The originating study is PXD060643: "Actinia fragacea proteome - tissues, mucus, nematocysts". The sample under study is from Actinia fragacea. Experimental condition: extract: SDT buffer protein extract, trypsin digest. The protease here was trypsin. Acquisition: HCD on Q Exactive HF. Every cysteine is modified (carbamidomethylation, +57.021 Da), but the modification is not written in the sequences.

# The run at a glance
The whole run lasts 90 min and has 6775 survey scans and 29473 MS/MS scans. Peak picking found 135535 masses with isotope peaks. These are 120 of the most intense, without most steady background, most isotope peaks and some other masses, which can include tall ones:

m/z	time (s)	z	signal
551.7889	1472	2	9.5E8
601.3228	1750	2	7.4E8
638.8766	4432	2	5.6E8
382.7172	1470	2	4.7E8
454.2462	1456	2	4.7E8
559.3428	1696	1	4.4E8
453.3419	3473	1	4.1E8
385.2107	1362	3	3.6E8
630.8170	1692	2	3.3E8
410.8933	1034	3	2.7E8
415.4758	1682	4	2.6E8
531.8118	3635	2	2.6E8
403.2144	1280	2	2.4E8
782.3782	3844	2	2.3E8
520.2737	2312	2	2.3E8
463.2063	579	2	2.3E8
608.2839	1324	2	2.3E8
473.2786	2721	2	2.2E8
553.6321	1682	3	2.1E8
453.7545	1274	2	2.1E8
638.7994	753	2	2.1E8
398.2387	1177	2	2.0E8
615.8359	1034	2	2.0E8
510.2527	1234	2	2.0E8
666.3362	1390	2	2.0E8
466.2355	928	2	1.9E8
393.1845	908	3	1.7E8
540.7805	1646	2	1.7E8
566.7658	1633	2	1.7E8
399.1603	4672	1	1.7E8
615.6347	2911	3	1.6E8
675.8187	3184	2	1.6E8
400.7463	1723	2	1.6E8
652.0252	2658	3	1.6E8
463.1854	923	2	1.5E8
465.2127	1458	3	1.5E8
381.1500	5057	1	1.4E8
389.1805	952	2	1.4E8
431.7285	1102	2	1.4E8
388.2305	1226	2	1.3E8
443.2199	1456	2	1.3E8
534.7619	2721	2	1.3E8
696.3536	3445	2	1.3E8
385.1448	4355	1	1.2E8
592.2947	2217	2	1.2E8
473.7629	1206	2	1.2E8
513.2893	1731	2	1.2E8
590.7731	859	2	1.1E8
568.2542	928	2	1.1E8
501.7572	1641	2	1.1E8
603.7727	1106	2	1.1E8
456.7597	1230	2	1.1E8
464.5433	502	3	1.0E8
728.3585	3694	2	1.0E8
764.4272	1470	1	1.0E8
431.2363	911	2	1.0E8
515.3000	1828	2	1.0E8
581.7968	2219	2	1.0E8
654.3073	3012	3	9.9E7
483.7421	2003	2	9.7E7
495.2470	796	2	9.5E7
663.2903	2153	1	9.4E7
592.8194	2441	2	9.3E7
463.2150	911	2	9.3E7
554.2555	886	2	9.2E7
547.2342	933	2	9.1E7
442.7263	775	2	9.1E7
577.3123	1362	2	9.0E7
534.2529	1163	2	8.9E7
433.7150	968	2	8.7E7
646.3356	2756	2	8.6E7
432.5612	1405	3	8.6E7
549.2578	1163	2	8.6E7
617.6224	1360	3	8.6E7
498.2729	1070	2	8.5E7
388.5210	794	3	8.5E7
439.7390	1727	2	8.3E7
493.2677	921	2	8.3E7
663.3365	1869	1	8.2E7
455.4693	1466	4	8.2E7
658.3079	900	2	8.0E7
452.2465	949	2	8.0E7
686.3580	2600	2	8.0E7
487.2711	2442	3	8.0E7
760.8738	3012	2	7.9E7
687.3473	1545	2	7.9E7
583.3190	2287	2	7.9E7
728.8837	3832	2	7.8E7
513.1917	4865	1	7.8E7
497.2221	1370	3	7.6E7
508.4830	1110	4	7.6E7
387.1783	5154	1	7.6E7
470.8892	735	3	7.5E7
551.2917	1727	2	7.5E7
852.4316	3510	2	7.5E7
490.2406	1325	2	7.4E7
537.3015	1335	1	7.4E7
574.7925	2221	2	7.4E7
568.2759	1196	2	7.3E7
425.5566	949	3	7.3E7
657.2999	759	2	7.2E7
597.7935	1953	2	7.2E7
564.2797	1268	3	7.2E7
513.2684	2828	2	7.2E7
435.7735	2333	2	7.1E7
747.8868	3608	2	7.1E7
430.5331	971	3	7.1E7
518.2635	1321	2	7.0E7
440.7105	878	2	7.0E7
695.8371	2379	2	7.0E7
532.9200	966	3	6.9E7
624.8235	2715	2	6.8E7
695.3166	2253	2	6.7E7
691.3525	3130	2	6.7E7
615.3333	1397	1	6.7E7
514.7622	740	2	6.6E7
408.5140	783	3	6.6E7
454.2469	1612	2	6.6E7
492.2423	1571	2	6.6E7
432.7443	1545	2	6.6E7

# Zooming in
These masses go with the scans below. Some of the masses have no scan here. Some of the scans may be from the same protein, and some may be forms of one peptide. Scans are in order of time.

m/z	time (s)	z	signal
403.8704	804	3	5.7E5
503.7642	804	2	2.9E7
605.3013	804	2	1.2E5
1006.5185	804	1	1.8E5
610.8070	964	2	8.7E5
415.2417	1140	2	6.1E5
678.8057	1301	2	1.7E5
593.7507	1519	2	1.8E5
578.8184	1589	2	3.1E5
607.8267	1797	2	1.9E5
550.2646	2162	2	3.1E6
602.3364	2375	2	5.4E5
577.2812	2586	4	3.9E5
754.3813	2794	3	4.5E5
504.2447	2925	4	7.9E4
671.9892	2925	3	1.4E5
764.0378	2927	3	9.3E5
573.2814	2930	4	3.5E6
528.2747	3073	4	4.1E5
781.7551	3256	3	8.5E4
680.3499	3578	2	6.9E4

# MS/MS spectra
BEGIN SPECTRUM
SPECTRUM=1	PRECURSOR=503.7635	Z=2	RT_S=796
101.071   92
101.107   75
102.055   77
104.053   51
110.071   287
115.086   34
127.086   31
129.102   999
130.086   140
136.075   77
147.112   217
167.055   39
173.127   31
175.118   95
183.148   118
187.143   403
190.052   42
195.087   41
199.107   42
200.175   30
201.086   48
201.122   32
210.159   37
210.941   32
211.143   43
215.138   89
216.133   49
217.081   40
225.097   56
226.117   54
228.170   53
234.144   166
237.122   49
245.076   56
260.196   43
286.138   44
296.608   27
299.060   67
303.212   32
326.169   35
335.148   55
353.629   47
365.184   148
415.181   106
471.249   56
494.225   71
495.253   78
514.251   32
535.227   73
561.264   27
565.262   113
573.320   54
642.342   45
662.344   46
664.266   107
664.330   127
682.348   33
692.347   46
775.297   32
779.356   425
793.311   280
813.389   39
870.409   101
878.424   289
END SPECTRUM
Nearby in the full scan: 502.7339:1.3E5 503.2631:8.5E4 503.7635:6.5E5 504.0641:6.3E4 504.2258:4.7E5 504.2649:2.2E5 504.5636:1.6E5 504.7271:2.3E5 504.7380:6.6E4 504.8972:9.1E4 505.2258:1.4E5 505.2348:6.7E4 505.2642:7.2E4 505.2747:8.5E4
Assignments: {"a1": 101.107, "imm E": 102.055, "imm M": 104.053, "y1-H2O": 129.102, "y1-NH3": 130.086, "y1": 147.112, "a2": 200.175, "b2-H2O": 210.159, "b2-NH3": 211.143, "y2-H2O": 216.133, "b2": 228.170, "y2": 234.144, "int. DVA": 286.138, "b3-NH3": 326.169, "y3": 365.184, "int. DVAE": 415.181, "y4": 494.225, "p-NH3^2": 495.253, "y5": 565.262, "b6": 642.342, "y6": 664.330, "y7": 779.356, "y8": 878.424}
Best match: KVDVAEMSK
How sure: confident, 99%
Source protein: Glutamic acid-rich protein-like (LOC116308865, A0A6P8J654, Actinia tenebrosa)

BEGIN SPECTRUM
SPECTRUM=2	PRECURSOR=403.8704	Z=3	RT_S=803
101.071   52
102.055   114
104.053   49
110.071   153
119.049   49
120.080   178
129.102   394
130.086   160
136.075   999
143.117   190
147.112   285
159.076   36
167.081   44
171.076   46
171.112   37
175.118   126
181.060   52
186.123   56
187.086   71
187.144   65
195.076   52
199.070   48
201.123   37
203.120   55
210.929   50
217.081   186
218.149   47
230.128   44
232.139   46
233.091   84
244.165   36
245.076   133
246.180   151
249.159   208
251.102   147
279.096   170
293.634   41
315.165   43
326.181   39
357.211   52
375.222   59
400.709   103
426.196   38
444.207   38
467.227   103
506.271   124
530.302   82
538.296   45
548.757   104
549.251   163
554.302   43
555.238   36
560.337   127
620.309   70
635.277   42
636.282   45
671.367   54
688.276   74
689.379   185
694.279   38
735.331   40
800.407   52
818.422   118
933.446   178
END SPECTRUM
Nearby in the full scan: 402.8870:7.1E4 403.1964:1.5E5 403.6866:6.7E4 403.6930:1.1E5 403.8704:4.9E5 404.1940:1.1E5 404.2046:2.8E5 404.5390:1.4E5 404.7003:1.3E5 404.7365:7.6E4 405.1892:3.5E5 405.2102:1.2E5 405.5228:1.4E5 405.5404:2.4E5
Assignments: {"imm E": 102.055, "y1-H2O": 129.102, "y1-NH3": 130.086, "imm Y": 136.075, "y1": 147.112, "int. GK": 186.123, "int. DE-CO": 217.081, "int. DE": 245.076, "y2": 246.180, "a2": 249.159, "int. YD-CO": 251.102, "int. YD": 279.096, "int. EGK": 315.165, "y3-H2O": 357.211, "y3": 375.222, "y7-H2O^2": 400.709, "int. EEGK": 444.207, "y8^2": 467.227, "y9^2": 548.757, "y5": 560.337, "y6-H2O": 671.367, "y6": 689.379, "y7-H2O": 800.407, "y7": 818.422, "y8": 933.446}
Best match: LYDEEGKEVK
How sure: confident, 99%
Source protein: Glutamic acid-rich protein-like (LOC116308865, A0A6P8J654, Actinia tenebrosa)

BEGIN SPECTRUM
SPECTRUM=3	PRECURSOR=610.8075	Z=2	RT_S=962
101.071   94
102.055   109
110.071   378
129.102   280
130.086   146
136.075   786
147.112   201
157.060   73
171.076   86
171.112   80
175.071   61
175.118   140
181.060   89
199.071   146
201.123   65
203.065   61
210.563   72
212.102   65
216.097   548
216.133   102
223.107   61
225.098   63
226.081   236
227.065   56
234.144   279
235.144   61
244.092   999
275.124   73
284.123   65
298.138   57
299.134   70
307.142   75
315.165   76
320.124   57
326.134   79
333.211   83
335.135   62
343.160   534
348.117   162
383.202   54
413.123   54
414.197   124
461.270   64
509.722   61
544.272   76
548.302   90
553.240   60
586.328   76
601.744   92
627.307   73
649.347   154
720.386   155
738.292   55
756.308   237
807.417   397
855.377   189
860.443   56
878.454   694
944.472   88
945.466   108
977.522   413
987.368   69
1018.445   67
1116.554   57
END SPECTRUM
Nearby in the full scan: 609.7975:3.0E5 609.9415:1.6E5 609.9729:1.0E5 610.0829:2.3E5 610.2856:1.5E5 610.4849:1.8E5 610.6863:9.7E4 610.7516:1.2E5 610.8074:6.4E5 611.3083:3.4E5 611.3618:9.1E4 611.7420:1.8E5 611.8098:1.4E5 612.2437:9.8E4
Assignments: {"imm Q": 101.071, "imm E": 102.055, "y1-H2O": 129.102, "y1-NH3": 130.086, "y1": 147.112, "int. VA": 171.112, "a2": 216.097, "y2-H2O": 216.133, "b2-H2O": 226.081, "b2-NH3": 227.065, "y2": 234.144, "b2": 244.092, "a3": 315.165, "b3-NH3": 326.134, "y3": 333.211, "b3": 343.160, "b4": 414.197, "y4": 461.270, "y5": 548.302, "y6": 649.347, "y7": 720.386, "y8": 807.417, "y9-H2O": 860.443, "y9": 878.454, "y10": 977.522}
Best match: NEVASATSQVSK
How sure: confident, 99%
Source protein: CAP-Gly domain-containing linker protein 1-like (LOC116296118, A0A6P8I5A1, Actinia tenebrosa)

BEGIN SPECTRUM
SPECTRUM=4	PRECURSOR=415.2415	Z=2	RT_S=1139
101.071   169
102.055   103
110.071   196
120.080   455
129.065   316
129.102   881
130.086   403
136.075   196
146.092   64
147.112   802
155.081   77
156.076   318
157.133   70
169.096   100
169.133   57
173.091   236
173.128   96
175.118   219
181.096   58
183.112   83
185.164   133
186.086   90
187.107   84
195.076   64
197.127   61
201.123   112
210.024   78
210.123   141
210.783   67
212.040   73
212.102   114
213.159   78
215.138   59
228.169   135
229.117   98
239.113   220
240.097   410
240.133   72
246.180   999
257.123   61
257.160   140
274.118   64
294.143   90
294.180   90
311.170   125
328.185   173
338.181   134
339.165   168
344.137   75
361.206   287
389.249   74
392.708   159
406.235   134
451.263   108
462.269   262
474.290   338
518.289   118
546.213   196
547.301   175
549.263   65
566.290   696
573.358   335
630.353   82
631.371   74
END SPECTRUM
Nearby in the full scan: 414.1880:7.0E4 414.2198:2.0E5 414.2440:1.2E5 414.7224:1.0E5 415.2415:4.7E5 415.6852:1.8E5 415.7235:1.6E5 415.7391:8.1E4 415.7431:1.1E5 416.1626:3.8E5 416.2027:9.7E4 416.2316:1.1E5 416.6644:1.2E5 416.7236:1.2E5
Assignments: {"a1": 101.071, "y1-H2O": 129.102, "y1-NH3": 130.086, "y1": 147.112, "int. VL-CO": 185.164, "int. LD-CO": 201.123, "int. VL": 213.159, "y2-H2O": 228.169, "int. LD": 229.117, "b2-H2O": 239.113, "b2-NH3": 240.097, "y2": 246.180, "b2": 257.123, "int. VLD": 328.185, "b3-H2O": 338.181, "b3-NH3": 339.165, "y3": 361.206, "p-H2O^2": 406.235, "b4-H2O": 451.263, "y4": 474.290, "b5-H2O": 566.290, "y5": 573.358}
Best match: QQVLDVK
How sure: confident, 99%
Source protein: CAP-Gly domain-containing linker protein 1-like (LOC116296118, A0A6P8I5A1, Actinia tenebrosa)

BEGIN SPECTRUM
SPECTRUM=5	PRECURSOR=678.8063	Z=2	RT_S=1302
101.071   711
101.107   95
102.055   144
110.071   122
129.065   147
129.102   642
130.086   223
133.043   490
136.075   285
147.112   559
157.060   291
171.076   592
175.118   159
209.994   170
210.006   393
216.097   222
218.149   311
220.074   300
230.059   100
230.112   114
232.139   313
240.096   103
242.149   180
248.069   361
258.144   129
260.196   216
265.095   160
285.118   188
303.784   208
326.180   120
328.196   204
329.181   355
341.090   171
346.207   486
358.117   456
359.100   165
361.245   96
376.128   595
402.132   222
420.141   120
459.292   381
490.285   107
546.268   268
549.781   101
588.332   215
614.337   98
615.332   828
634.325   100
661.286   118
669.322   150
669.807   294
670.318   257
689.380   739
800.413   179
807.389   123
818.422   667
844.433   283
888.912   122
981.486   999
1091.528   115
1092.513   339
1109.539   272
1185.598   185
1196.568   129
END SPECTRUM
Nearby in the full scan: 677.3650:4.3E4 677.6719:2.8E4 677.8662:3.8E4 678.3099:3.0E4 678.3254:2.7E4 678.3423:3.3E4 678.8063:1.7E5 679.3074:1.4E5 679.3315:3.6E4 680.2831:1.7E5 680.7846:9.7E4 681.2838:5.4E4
Assignments: {"imm Q": 101.071, "imm K": 101.107, "imm E": 102.055, "y1-H2O": 129.102, "y1-NH3": 130.086, "a1": 133.043, "imm Y": 136.075, "y1": 147.112, "int. SQ": 216.097, "y2": 218.149, "a2": 220.074, "b2-H2O": 230.059, "int. IQ": 242.149, "b2": 248.069, "y3-H2O": 328.196, "y3-NH3": 329.181, "y3": 346.207, "b3-H2O": 358.117, "b3-NH3": 359.100, "b3": 376.128, "y4": 459.292, "y9-H2O^2": 546.268, "y5": 588.332, "p-H2O^2": 669.807, "y6": 689.380, "y7-H2O": 800.413, "y7": 818.422, "y8": 981.486, "y9-H2O": 1091.528, "y9-NH3": 1092.513, "y9": 1109.539, "y10": 1196.568}
Best match: CSQYETEIQAK
How sure: confident, 99%
Source protein: CAP-Gly domain-containing linker protein 1-like (LOC116296118, A0A6P8I5A1, Actinia tenebrosa)

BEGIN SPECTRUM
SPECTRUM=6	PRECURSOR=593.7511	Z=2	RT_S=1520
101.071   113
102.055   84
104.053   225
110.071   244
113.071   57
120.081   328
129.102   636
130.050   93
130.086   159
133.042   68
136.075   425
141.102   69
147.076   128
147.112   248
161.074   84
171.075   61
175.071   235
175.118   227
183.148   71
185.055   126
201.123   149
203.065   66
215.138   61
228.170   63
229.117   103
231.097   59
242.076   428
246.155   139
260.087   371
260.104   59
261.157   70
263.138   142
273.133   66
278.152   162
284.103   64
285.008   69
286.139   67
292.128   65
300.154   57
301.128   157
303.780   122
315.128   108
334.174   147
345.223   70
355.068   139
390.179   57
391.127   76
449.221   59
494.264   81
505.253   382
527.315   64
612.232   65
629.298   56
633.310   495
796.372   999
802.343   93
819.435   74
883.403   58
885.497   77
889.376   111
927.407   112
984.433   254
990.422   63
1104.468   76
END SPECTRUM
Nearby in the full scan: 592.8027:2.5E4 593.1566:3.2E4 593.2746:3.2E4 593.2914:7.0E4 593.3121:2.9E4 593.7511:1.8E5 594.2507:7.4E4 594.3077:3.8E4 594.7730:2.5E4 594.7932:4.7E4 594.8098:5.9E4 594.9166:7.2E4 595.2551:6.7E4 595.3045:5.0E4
Assignments: {"imm Q": 101.071, "imm M": 104.053, "imm C(cam)": 133.042, "imm Y": 136.075, "a2": 175.071, "y1": 175.118, "b2-H2O": 185.055, "b2": 203.065, "b3-H2O": 242.076, "y2": 246.155, "b3": 260.087, "int. CV": 260.104, "int. YQ": 292.128, "y3": 345.223, "y6-NH3^2": 390.179, "b4": 391.127, "y4": 505.253, "y5": 633.310, "y6": 796.372, "y7": 927.407, "y8": 984.433}
Best match: DSGMYQCVAR
How sure: confident, 99%
Source protein: Tyrosine-protein kinase receptor (LOC116295015, A0A6P8HTK6, Actinia tenebrosa)

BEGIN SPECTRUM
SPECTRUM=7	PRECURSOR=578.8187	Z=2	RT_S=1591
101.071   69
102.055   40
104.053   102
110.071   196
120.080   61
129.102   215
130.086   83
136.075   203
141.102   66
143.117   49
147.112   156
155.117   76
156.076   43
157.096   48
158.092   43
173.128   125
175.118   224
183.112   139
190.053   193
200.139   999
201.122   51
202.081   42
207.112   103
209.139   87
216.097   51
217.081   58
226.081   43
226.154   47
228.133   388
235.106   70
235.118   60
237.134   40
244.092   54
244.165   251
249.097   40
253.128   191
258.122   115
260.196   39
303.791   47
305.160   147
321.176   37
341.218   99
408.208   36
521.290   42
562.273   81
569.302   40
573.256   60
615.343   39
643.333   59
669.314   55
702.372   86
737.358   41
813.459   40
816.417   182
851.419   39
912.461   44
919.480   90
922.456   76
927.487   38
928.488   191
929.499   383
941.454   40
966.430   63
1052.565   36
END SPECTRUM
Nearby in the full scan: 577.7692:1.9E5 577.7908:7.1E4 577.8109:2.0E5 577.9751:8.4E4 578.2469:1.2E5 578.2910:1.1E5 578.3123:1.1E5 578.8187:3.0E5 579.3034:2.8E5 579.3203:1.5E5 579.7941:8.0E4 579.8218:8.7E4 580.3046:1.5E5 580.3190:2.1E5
Assignments: {"imm Q": 101.071, "y1-H2O": 129.102, "y1-NH3": 130.086, "y1": 147.112, "a2": 200.139, "y2-H2O": 226.154, "b2": 228.133, "y2": 244.165, "b3": 341.218, "y6": 615.343, "b7-NH3": 669.314, "y7": 702.372, "y8": 816.417, "y9": 929.499}
Best match: NILNSGSQVPK
How sure: confident, 99%
Source protein: protein-tyrosine-phosphatase (LOC116306474, A0A6P8IY58, Actinia tenebrosa)

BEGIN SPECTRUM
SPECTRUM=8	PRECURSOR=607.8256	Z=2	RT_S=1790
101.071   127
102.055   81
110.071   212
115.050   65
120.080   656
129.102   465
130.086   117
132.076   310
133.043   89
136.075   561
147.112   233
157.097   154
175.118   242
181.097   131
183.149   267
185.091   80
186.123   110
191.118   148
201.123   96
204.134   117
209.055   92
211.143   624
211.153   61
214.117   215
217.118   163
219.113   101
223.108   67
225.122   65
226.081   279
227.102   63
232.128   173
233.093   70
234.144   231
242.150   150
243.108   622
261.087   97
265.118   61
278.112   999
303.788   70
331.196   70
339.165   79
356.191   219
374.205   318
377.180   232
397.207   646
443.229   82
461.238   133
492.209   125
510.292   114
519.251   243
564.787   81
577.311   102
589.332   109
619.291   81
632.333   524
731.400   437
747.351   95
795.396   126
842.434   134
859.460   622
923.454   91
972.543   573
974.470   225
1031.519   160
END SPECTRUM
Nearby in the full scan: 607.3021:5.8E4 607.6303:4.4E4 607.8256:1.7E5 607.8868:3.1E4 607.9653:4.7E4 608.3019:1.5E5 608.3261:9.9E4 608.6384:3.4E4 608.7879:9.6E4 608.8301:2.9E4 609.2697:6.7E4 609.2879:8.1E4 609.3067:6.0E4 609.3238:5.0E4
Assignments: {"imm Q": 101.071, "y1": 175.118, "b2-NH3": 226.081, "b2": 243.108, "b3-NH3": 339.165, "b3": 356.191, "y4": 519.251, "y5": 632.333, "y6": 731.400, "y7-NH3": 842.434, "y7": 859.460, "y8": 972.543}
Best match: NQLQVITQDR
How sure: confident, 99%
Source protein: CAP-Gly domain-containing linker protein 1-like (LOC116296118, A0A6P8I5A1, Actinia tenebrosa)

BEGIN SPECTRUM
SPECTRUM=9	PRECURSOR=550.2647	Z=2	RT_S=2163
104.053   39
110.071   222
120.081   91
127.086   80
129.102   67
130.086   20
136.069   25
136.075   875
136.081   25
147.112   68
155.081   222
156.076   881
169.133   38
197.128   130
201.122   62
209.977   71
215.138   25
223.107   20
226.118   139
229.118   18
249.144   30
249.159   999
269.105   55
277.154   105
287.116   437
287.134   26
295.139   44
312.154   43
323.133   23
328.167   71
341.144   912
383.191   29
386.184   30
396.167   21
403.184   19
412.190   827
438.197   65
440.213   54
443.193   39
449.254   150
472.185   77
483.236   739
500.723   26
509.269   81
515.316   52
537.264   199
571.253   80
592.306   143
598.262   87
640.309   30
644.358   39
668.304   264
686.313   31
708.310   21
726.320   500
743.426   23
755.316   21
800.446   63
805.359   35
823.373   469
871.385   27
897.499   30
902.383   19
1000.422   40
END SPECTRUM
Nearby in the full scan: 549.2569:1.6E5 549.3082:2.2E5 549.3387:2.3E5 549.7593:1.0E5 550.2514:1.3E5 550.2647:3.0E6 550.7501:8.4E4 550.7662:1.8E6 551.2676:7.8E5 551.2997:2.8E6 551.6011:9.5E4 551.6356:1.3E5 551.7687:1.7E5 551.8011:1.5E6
Assignments: {"imm M": 104.053, "imm H": 110.071, "int. PG-CO": 127.086, "imm Y": 136.075, "int. PG": 155.081, "y1": 156.076, "int. PV-CO": 169.133, "int. PV": 197.128, "int. PGA": 226.118, "a2": 249.159, "y2-H2O": 269.105, "b2": 277.154, "y2": 287.116, "int. DPV": 312.154, "int. PVM": 328.167, "int. PGAD": 341.144, "int. ADPV": 383.191, "y3": 386.184, "y8-H2O^2": 403.184, "y8^2": 412.190, "int. PGADP": 438.197, "int. DPVM": 443.193, "y4": 483.236, "int. PGADPV": 537.264, "y5": 598.262, "y7-H2O": 708.310, "y7": 726.320, "y8-H2O": 805.359, "y8": 823.373}
Best match: YIPGADPVMH
How sure: confident, 99%
Source protein: Glutamic acid-rich protein-like (LOC116308865, A0A6P8J654, Actinia tenebrosa)

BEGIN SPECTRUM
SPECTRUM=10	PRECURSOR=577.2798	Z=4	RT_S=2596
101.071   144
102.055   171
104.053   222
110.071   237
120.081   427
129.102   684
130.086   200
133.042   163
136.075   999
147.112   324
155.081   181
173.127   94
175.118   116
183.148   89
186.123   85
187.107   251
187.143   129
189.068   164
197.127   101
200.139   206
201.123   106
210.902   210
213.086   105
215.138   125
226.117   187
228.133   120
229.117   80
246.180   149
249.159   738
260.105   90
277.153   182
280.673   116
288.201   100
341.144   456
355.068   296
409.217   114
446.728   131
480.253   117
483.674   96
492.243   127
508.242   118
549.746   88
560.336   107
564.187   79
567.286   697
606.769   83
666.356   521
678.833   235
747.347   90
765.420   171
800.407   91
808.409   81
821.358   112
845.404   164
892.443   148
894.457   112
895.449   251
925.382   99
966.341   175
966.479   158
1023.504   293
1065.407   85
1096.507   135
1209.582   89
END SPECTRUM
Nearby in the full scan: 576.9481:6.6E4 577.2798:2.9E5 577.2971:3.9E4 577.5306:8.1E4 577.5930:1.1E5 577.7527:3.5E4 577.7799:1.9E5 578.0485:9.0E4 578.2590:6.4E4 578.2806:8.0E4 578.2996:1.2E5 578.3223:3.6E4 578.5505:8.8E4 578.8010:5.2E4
Relative to scan 2, the neutral mass is about 1096.50 Da heavier. Shared peaks include that scan's y1, y2 and y5.
Assignments: {"imm E": 102.055, "imm M": 104.053, "imm H": 110.071, "y1-H2O": 129.102, "y1-NH3": 130.086, "imm Y": 136.075, "y1": 147.112, "int. PGA": 226.117, "y2": 246.180, "a2": 249.159, "b2": 277.153, "y5^2": 280.673, "int. PGAD": 341.144, "y18^4": 508.242, "y5": 560.336, "y12^2": 747.347, "y7-H2O": 800.407, "y14^2": 845.404, "y9": 1096.507, "y10": 1209.582}
Best match: YIPGADPVM(ox)HLYDEEGKEVK
How sure: fairly confident, 90%
Source protein: Glutamic acid-rich protein-like (LOC116308865, A0A6P8J654, Actinia tenebrosa)
Further peaks fit a co-eluting peptide: CKDCLCEVVSAYAR/3 at m/z 577.59, with y1 175.118, y3 409.217, y4 480.253, b4 564.187, y5 567.286, y6 666.356, y7 765.420, y8 894.457, b7 966.341, b8 1065.407

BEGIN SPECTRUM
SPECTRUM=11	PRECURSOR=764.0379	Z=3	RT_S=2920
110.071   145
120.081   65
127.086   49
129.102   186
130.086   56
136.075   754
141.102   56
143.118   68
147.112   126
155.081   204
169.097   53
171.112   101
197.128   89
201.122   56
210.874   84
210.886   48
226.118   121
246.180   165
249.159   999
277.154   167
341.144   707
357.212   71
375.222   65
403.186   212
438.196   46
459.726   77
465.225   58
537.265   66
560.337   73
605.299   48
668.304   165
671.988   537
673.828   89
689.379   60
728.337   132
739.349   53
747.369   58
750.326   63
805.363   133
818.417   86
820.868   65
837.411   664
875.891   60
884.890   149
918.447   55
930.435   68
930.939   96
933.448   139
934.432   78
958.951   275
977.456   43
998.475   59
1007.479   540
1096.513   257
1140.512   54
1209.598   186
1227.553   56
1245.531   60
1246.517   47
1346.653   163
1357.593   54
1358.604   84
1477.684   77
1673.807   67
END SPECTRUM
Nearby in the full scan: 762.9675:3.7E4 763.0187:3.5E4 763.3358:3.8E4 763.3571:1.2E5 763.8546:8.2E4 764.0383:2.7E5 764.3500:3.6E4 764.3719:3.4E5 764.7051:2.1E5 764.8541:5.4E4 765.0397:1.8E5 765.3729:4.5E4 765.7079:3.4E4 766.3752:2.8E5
Relative to scan 10, this peptide measures about 16.00 Da lighter. The peaks in common include that scan's b2, y1, y2, y5, y9 and y10. Moved by the same mass, divided by the ion's charge: that scan's y12^2 to 739.349, y14^2 to 837.411.
Assignments: {"imm H": 110.071, "int. PG-CO": 127.086, "y1-H2O": 129.102, "y1-NH3": 130.086, "imm Y": 136.075, "y1": 147.112, "int. PG": 155.081, "int. PV": 197.128, "int. PGA": 226.118, "y2": 246.180, "a2": 249.159, "b2": 277.154, "int. PGAD": 341.144, "y3-H2O": 357.212, "y3": 375.222, "int. PGADP": 438.196, "int. PVMH": 465.225, "int. PGADPV": 537.265, "y5": 560.337, "y10^2": 605.299, "y18^3": 671.988, "y11^2": 673.828, "y6": 689.379, "y12^2": 739.349, "y7": 818.417, "y14^2": 837.411, "y16^2": 930.435, "y16^2 iso1": 930.939, "y8": 933.448, "y17^2": 958.951, "y18-H2O^2": 998.475, "y18^2": 1007.479, "y9": 1096.513, "y10": 1209.598, "y11": 1346.653, "y12": 1477.684, "y14": 1673.807}
Best match: YIPGADPVMHLYDEEGKEVK
How sure: confident, 99%
Source protein: Glutamic acid-rich protein-like (LOC116308865, A0A6P8J654, Actinia tenebrosa)

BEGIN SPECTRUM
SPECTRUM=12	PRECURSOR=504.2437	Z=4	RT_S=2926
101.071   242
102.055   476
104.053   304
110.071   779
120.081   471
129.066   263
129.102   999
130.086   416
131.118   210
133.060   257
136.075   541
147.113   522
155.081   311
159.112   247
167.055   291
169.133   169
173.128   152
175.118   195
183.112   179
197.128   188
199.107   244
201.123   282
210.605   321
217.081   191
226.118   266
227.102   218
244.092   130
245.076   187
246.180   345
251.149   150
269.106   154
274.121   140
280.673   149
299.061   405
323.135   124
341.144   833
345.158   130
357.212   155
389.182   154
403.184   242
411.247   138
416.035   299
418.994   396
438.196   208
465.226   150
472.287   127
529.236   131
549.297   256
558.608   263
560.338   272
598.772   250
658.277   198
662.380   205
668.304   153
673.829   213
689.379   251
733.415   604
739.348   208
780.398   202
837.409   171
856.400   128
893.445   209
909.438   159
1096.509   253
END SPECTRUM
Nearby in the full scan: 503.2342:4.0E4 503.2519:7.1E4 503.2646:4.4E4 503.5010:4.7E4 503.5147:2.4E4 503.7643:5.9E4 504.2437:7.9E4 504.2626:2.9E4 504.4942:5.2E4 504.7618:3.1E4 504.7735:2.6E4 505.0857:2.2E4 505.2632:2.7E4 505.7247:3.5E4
Against scan 11, this peptide measures about 276.15 Da lighter. The two peak together, so the shorter may have broken off the longer in the ion source. Shared peaks include scan 11's y1, y2, y5, y6, y9, y11^2, y12^2 and y14^2.
Assignments: {"int. GA-CO": 101.071, "imm E": 102.055, "imm M": 104.053, "imm H": 110.071, "int. GA": 129.066, "y1-H2O": 129.102, "y1-NH3": 130.086, "imm Y": 136.075, "y1": 147.113, "b2": 155.081, "int. PV-CO": 169.133, "int. PV": 197.128, "int. DE-CO": 217.081, "b3": 226.118, "int. GAD": 244.092, "int. DE": 245.076, "y2": 246.180, "int. HL": 251.149, "int. MH": 269.106, "y5^2": 280.673, "b4-H2O": 323.135, "b4": 341.144, "y3-H2O": 357.212, "b8^2": 403.184, "b5": 438.196, "int. PVMH": 465.226, "int. HLYD": 529.236, "y14^3": 558.608, "y5": 560.338, "b11^2": 598.772, "b7": 668.304, "y11^2": 673.829, "y6": 689.379, "y12^2": 739.348, "y14^2": 837.409, "y9": 1096.509}
Best match: PGADPVMHLYDEEGKEVK
How sure: confident, 99%
Source protein: Glutamic acid-rich protein-like (LOC116308865, A0A6P8J654, Actinia tenebrosa)

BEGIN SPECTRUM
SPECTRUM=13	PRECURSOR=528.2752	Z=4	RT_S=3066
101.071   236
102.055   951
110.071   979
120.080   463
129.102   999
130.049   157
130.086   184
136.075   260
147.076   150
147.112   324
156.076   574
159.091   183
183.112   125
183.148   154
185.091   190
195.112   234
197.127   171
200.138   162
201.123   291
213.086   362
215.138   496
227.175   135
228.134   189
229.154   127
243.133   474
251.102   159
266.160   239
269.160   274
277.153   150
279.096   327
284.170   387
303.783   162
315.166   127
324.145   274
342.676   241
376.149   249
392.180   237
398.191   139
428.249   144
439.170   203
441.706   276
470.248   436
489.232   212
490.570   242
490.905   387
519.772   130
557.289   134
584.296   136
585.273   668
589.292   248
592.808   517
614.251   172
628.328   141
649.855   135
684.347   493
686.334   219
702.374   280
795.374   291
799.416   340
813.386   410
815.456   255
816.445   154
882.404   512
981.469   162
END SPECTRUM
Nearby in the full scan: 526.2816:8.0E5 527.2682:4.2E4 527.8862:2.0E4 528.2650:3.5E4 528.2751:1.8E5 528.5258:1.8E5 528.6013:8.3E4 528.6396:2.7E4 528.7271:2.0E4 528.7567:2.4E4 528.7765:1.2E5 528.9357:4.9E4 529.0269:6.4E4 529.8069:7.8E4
Assignments: {"imm Q": 101.071, "imm E": 102.055, "imm H": 110.071, "y1-H2O": 129.102, "y1-NH3": 130.086, "y1": 147.112, "imm W": 159.091, "b2-NH3": 183.112, "b2": 200.138, "y2-H2O": 266.160, "y2": 284.170, "b3": 315.166, "y5^2": 342.676, "y6-H2O^2": 398.191, "b4": 428.249, "int. DWH": 439.170, "y3": 470.248, "b9-NH3^2": 519.772, "b5": 557.289, "b10-NH3^2": 584.296, "y4": 585.273, "b10^2": 592.808, "y5": 684.347, "b6": 686.334, "y6-H2O": 795.374, "b7": 799.416, "y6": 813.386}
Best match: KADLEELKQELEVDWHK
How sure: confident, 99%
Source protein: Sodium/potassium-transporting ATPase subunit alpha (LOC116297980, A0A6P8IAD9, Actinia tenebrosa)

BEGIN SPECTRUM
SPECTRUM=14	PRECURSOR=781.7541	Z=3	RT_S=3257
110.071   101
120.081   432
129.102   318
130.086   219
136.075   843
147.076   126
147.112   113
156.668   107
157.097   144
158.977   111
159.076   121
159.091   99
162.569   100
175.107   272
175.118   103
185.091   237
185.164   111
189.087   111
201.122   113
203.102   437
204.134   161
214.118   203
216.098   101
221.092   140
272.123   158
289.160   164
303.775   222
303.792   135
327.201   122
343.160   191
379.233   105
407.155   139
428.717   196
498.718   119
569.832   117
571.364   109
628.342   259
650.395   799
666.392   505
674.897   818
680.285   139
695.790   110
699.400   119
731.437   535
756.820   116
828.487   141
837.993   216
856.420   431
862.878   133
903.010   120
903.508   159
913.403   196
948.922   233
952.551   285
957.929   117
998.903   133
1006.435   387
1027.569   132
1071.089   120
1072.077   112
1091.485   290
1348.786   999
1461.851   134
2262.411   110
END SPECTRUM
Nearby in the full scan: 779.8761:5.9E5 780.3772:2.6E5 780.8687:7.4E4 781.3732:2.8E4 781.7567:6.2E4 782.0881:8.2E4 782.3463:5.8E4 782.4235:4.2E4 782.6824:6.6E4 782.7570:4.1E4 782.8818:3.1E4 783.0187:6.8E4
Assignments: {"imm Y": 136.075, "a2": 175.107, "y1": 175.118, "b2-H2O": 185.091, "int. TS": 189.087, "int. LS": 201.122, "b2": 203.102, "int. NV": 214.118, "b3-H2O": 272.123, "int. NVL": 327.201, "int. ENV": 343.160, "int. PPLA": 379.233, "int. YEN": 407.155, "y11^2": 569.832, "y6": 650.395, "y13^2": 674.897, "y14^2": 731.437, "y16^2": 837.993, "y9": 952.551, "y19^2": 1027.569, "y13": 1348.786}
Best match: TTSSYENVLPLSVSSKPPLAPR
How sure: fairly confident, 90%
Source protein: protein-tyrosine-phosphatase (LOC116306474, A0A6P8IY58, Actinia tenebrosa)

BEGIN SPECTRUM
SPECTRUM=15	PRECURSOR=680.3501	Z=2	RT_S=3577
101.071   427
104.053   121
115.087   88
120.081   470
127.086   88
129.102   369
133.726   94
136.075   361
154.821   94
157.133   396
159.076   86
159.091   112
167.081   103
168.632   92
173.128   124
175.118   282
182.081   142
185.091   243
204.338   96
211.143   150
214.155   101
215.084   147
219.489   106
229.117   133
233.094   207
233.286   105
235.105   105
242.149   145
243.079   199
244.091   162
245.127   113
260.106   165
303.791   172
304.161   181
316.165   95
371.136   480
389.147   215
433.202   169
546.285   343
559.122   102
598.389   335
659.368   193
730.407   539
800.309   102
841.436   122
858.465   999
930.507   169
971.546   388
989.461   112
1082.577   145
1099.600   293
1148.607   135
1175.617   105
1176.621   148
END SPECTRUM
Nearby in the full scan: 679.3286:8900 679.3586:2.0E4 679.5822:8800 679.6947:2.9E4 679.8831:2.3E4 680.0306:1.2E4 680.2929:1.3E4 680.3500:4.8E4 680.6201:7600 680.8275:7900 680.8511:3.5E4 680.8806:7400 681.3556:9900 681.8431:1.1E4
Assignments: {"imm Q": 101.071, "imm M": 104.053, "y1": 175.118, "int. QI-CO": 214.155, "a2": 233.094, "int. QI": 242.149, "b2-H2O": 243.079, "int. MQ": 260.106, "y2": 304.161, "b3-H2O": 371.136, "b3": 389.147, "y3": 433.202, "y4": 546.285, "y5": 659.368, "y6": 730.407, "y7-NH3": 841.436, "y7": 858.465, "y8": 971.546, "y9-NH3": 1082.577, "y9": 1099.600}
Best match: EMQIQALLEER
How sure: confident, 99%
Source protein: CAP-Gly domain-containing linker protein 1-like (LOC116296118, A0A6P8I5A1, Actinia tenebrosa)

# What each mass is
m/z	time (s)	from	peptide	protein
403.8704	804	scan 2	LYDEEGKEVK	Glutamic acid-rich protein-like (A0A6P8J654)
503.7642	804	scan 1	KVDVAEMSK	Glutamic acid-rich protein-like (A0A6P8J654)
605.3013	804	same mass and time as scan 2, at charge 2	LYDEEGKEVK	Glutamic acid-rich protein-like (A0A6P8J654)
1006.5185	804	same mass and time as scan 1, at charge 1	KVDVAEMSK	Glutamic acid-rich protein-like (A0A6P8J654)
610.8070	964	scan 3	NEVASATSQVSK	CAP-Gly domain-containing linker protein 1-like (A0A6P8I5A1)
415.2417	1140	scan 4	QQVLDVK	CAP-Gly domain-containing linker protein 1-like (A0A6P8I5A1)
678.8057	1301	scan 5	CSQYETEIQAK	CAP-Gly domain-containing linker protein 1-like (A0A6P8I5A1)
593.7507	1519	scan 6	DSGMYQCVAR	Tyrosine-protein kinase receptor (A0A6P8HTK6)
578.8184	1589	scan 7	NILNSGSQVPK	protein-tyrosine-phosphatase (A0A6P8IY58)
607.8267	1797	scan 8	NQLQVITQDR	CAP-Gly domain-containing linker protein 1-like (A0A6P8I5A1)
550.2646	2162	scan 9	YIPGADPVMH	Glutamic acid-rich protein-like (A0A6P8J654)
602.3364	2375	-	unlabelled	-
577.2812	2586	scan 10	YIPGADPVM(ox)HLYDEEGKEVK	Glutamic acid-rich protein-like (A0A6P8J654)
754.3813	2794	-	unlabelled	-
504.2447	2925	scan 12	PGADPVMHLYDEEGKEVK	Glutamic acid-rich protein-like (A0A6P8J654)
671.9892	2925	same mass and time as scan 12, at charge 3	PGADPVMHLYDEEGKEVK	Glutamic acid-rich protein-like (A0A6P8J654)
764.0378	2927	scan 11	YIPGADPVMHLYDEEGKEVK	Glutamic acid-rich protein-like (A0A6P8J654)
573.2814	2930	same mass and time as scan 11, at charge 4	YIPGADPVMHLYDEEGKEVK	Glutamic acid-rich protein-like (A0A6P8J654)
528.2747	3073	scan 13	KADLEELKQELEVDWHK	Sodium/potassium-transporting ATPase subunit alpha (A0A6P8IAD9)
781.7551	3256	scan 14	TTSSYENVLPLSVSSKPPLAPR	protein-tyrosine-phosphatase (A0A6P8IY58)
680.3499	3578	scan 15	EMQIQALLEER	CAP-Gly domain-containing linker protein 1-like (A0A6P8I5A1)

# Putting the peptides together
- Scans 1, 2, 9, 10, 11 and 12: 5 peptides of Glutamic acid-rich protein-like (LOC116308865, A0A6P8J654, Actinia tenebrosa). These scans cover residues 56-84 of its 157 residues.
- Scans 3, 4, 5, 8 and 15: 5 peptides of CAP-Gly domain-containing linker protein 1-like (LOC116296118, A0A6P8I5A1, Actinia tenebrosa). These scans cover residues 415-425, 430-441, 850-859, 1013-1023 and 1262-1268 of its 1427 residues.
- Scans 7 and 14: 2 peptides of protein-tyrosine-phosphatase (LOC116306474, A0A6P8IY58, Actinia tenebrosa). These scans cover residues 389-410 and 895-905 of its 960 residues.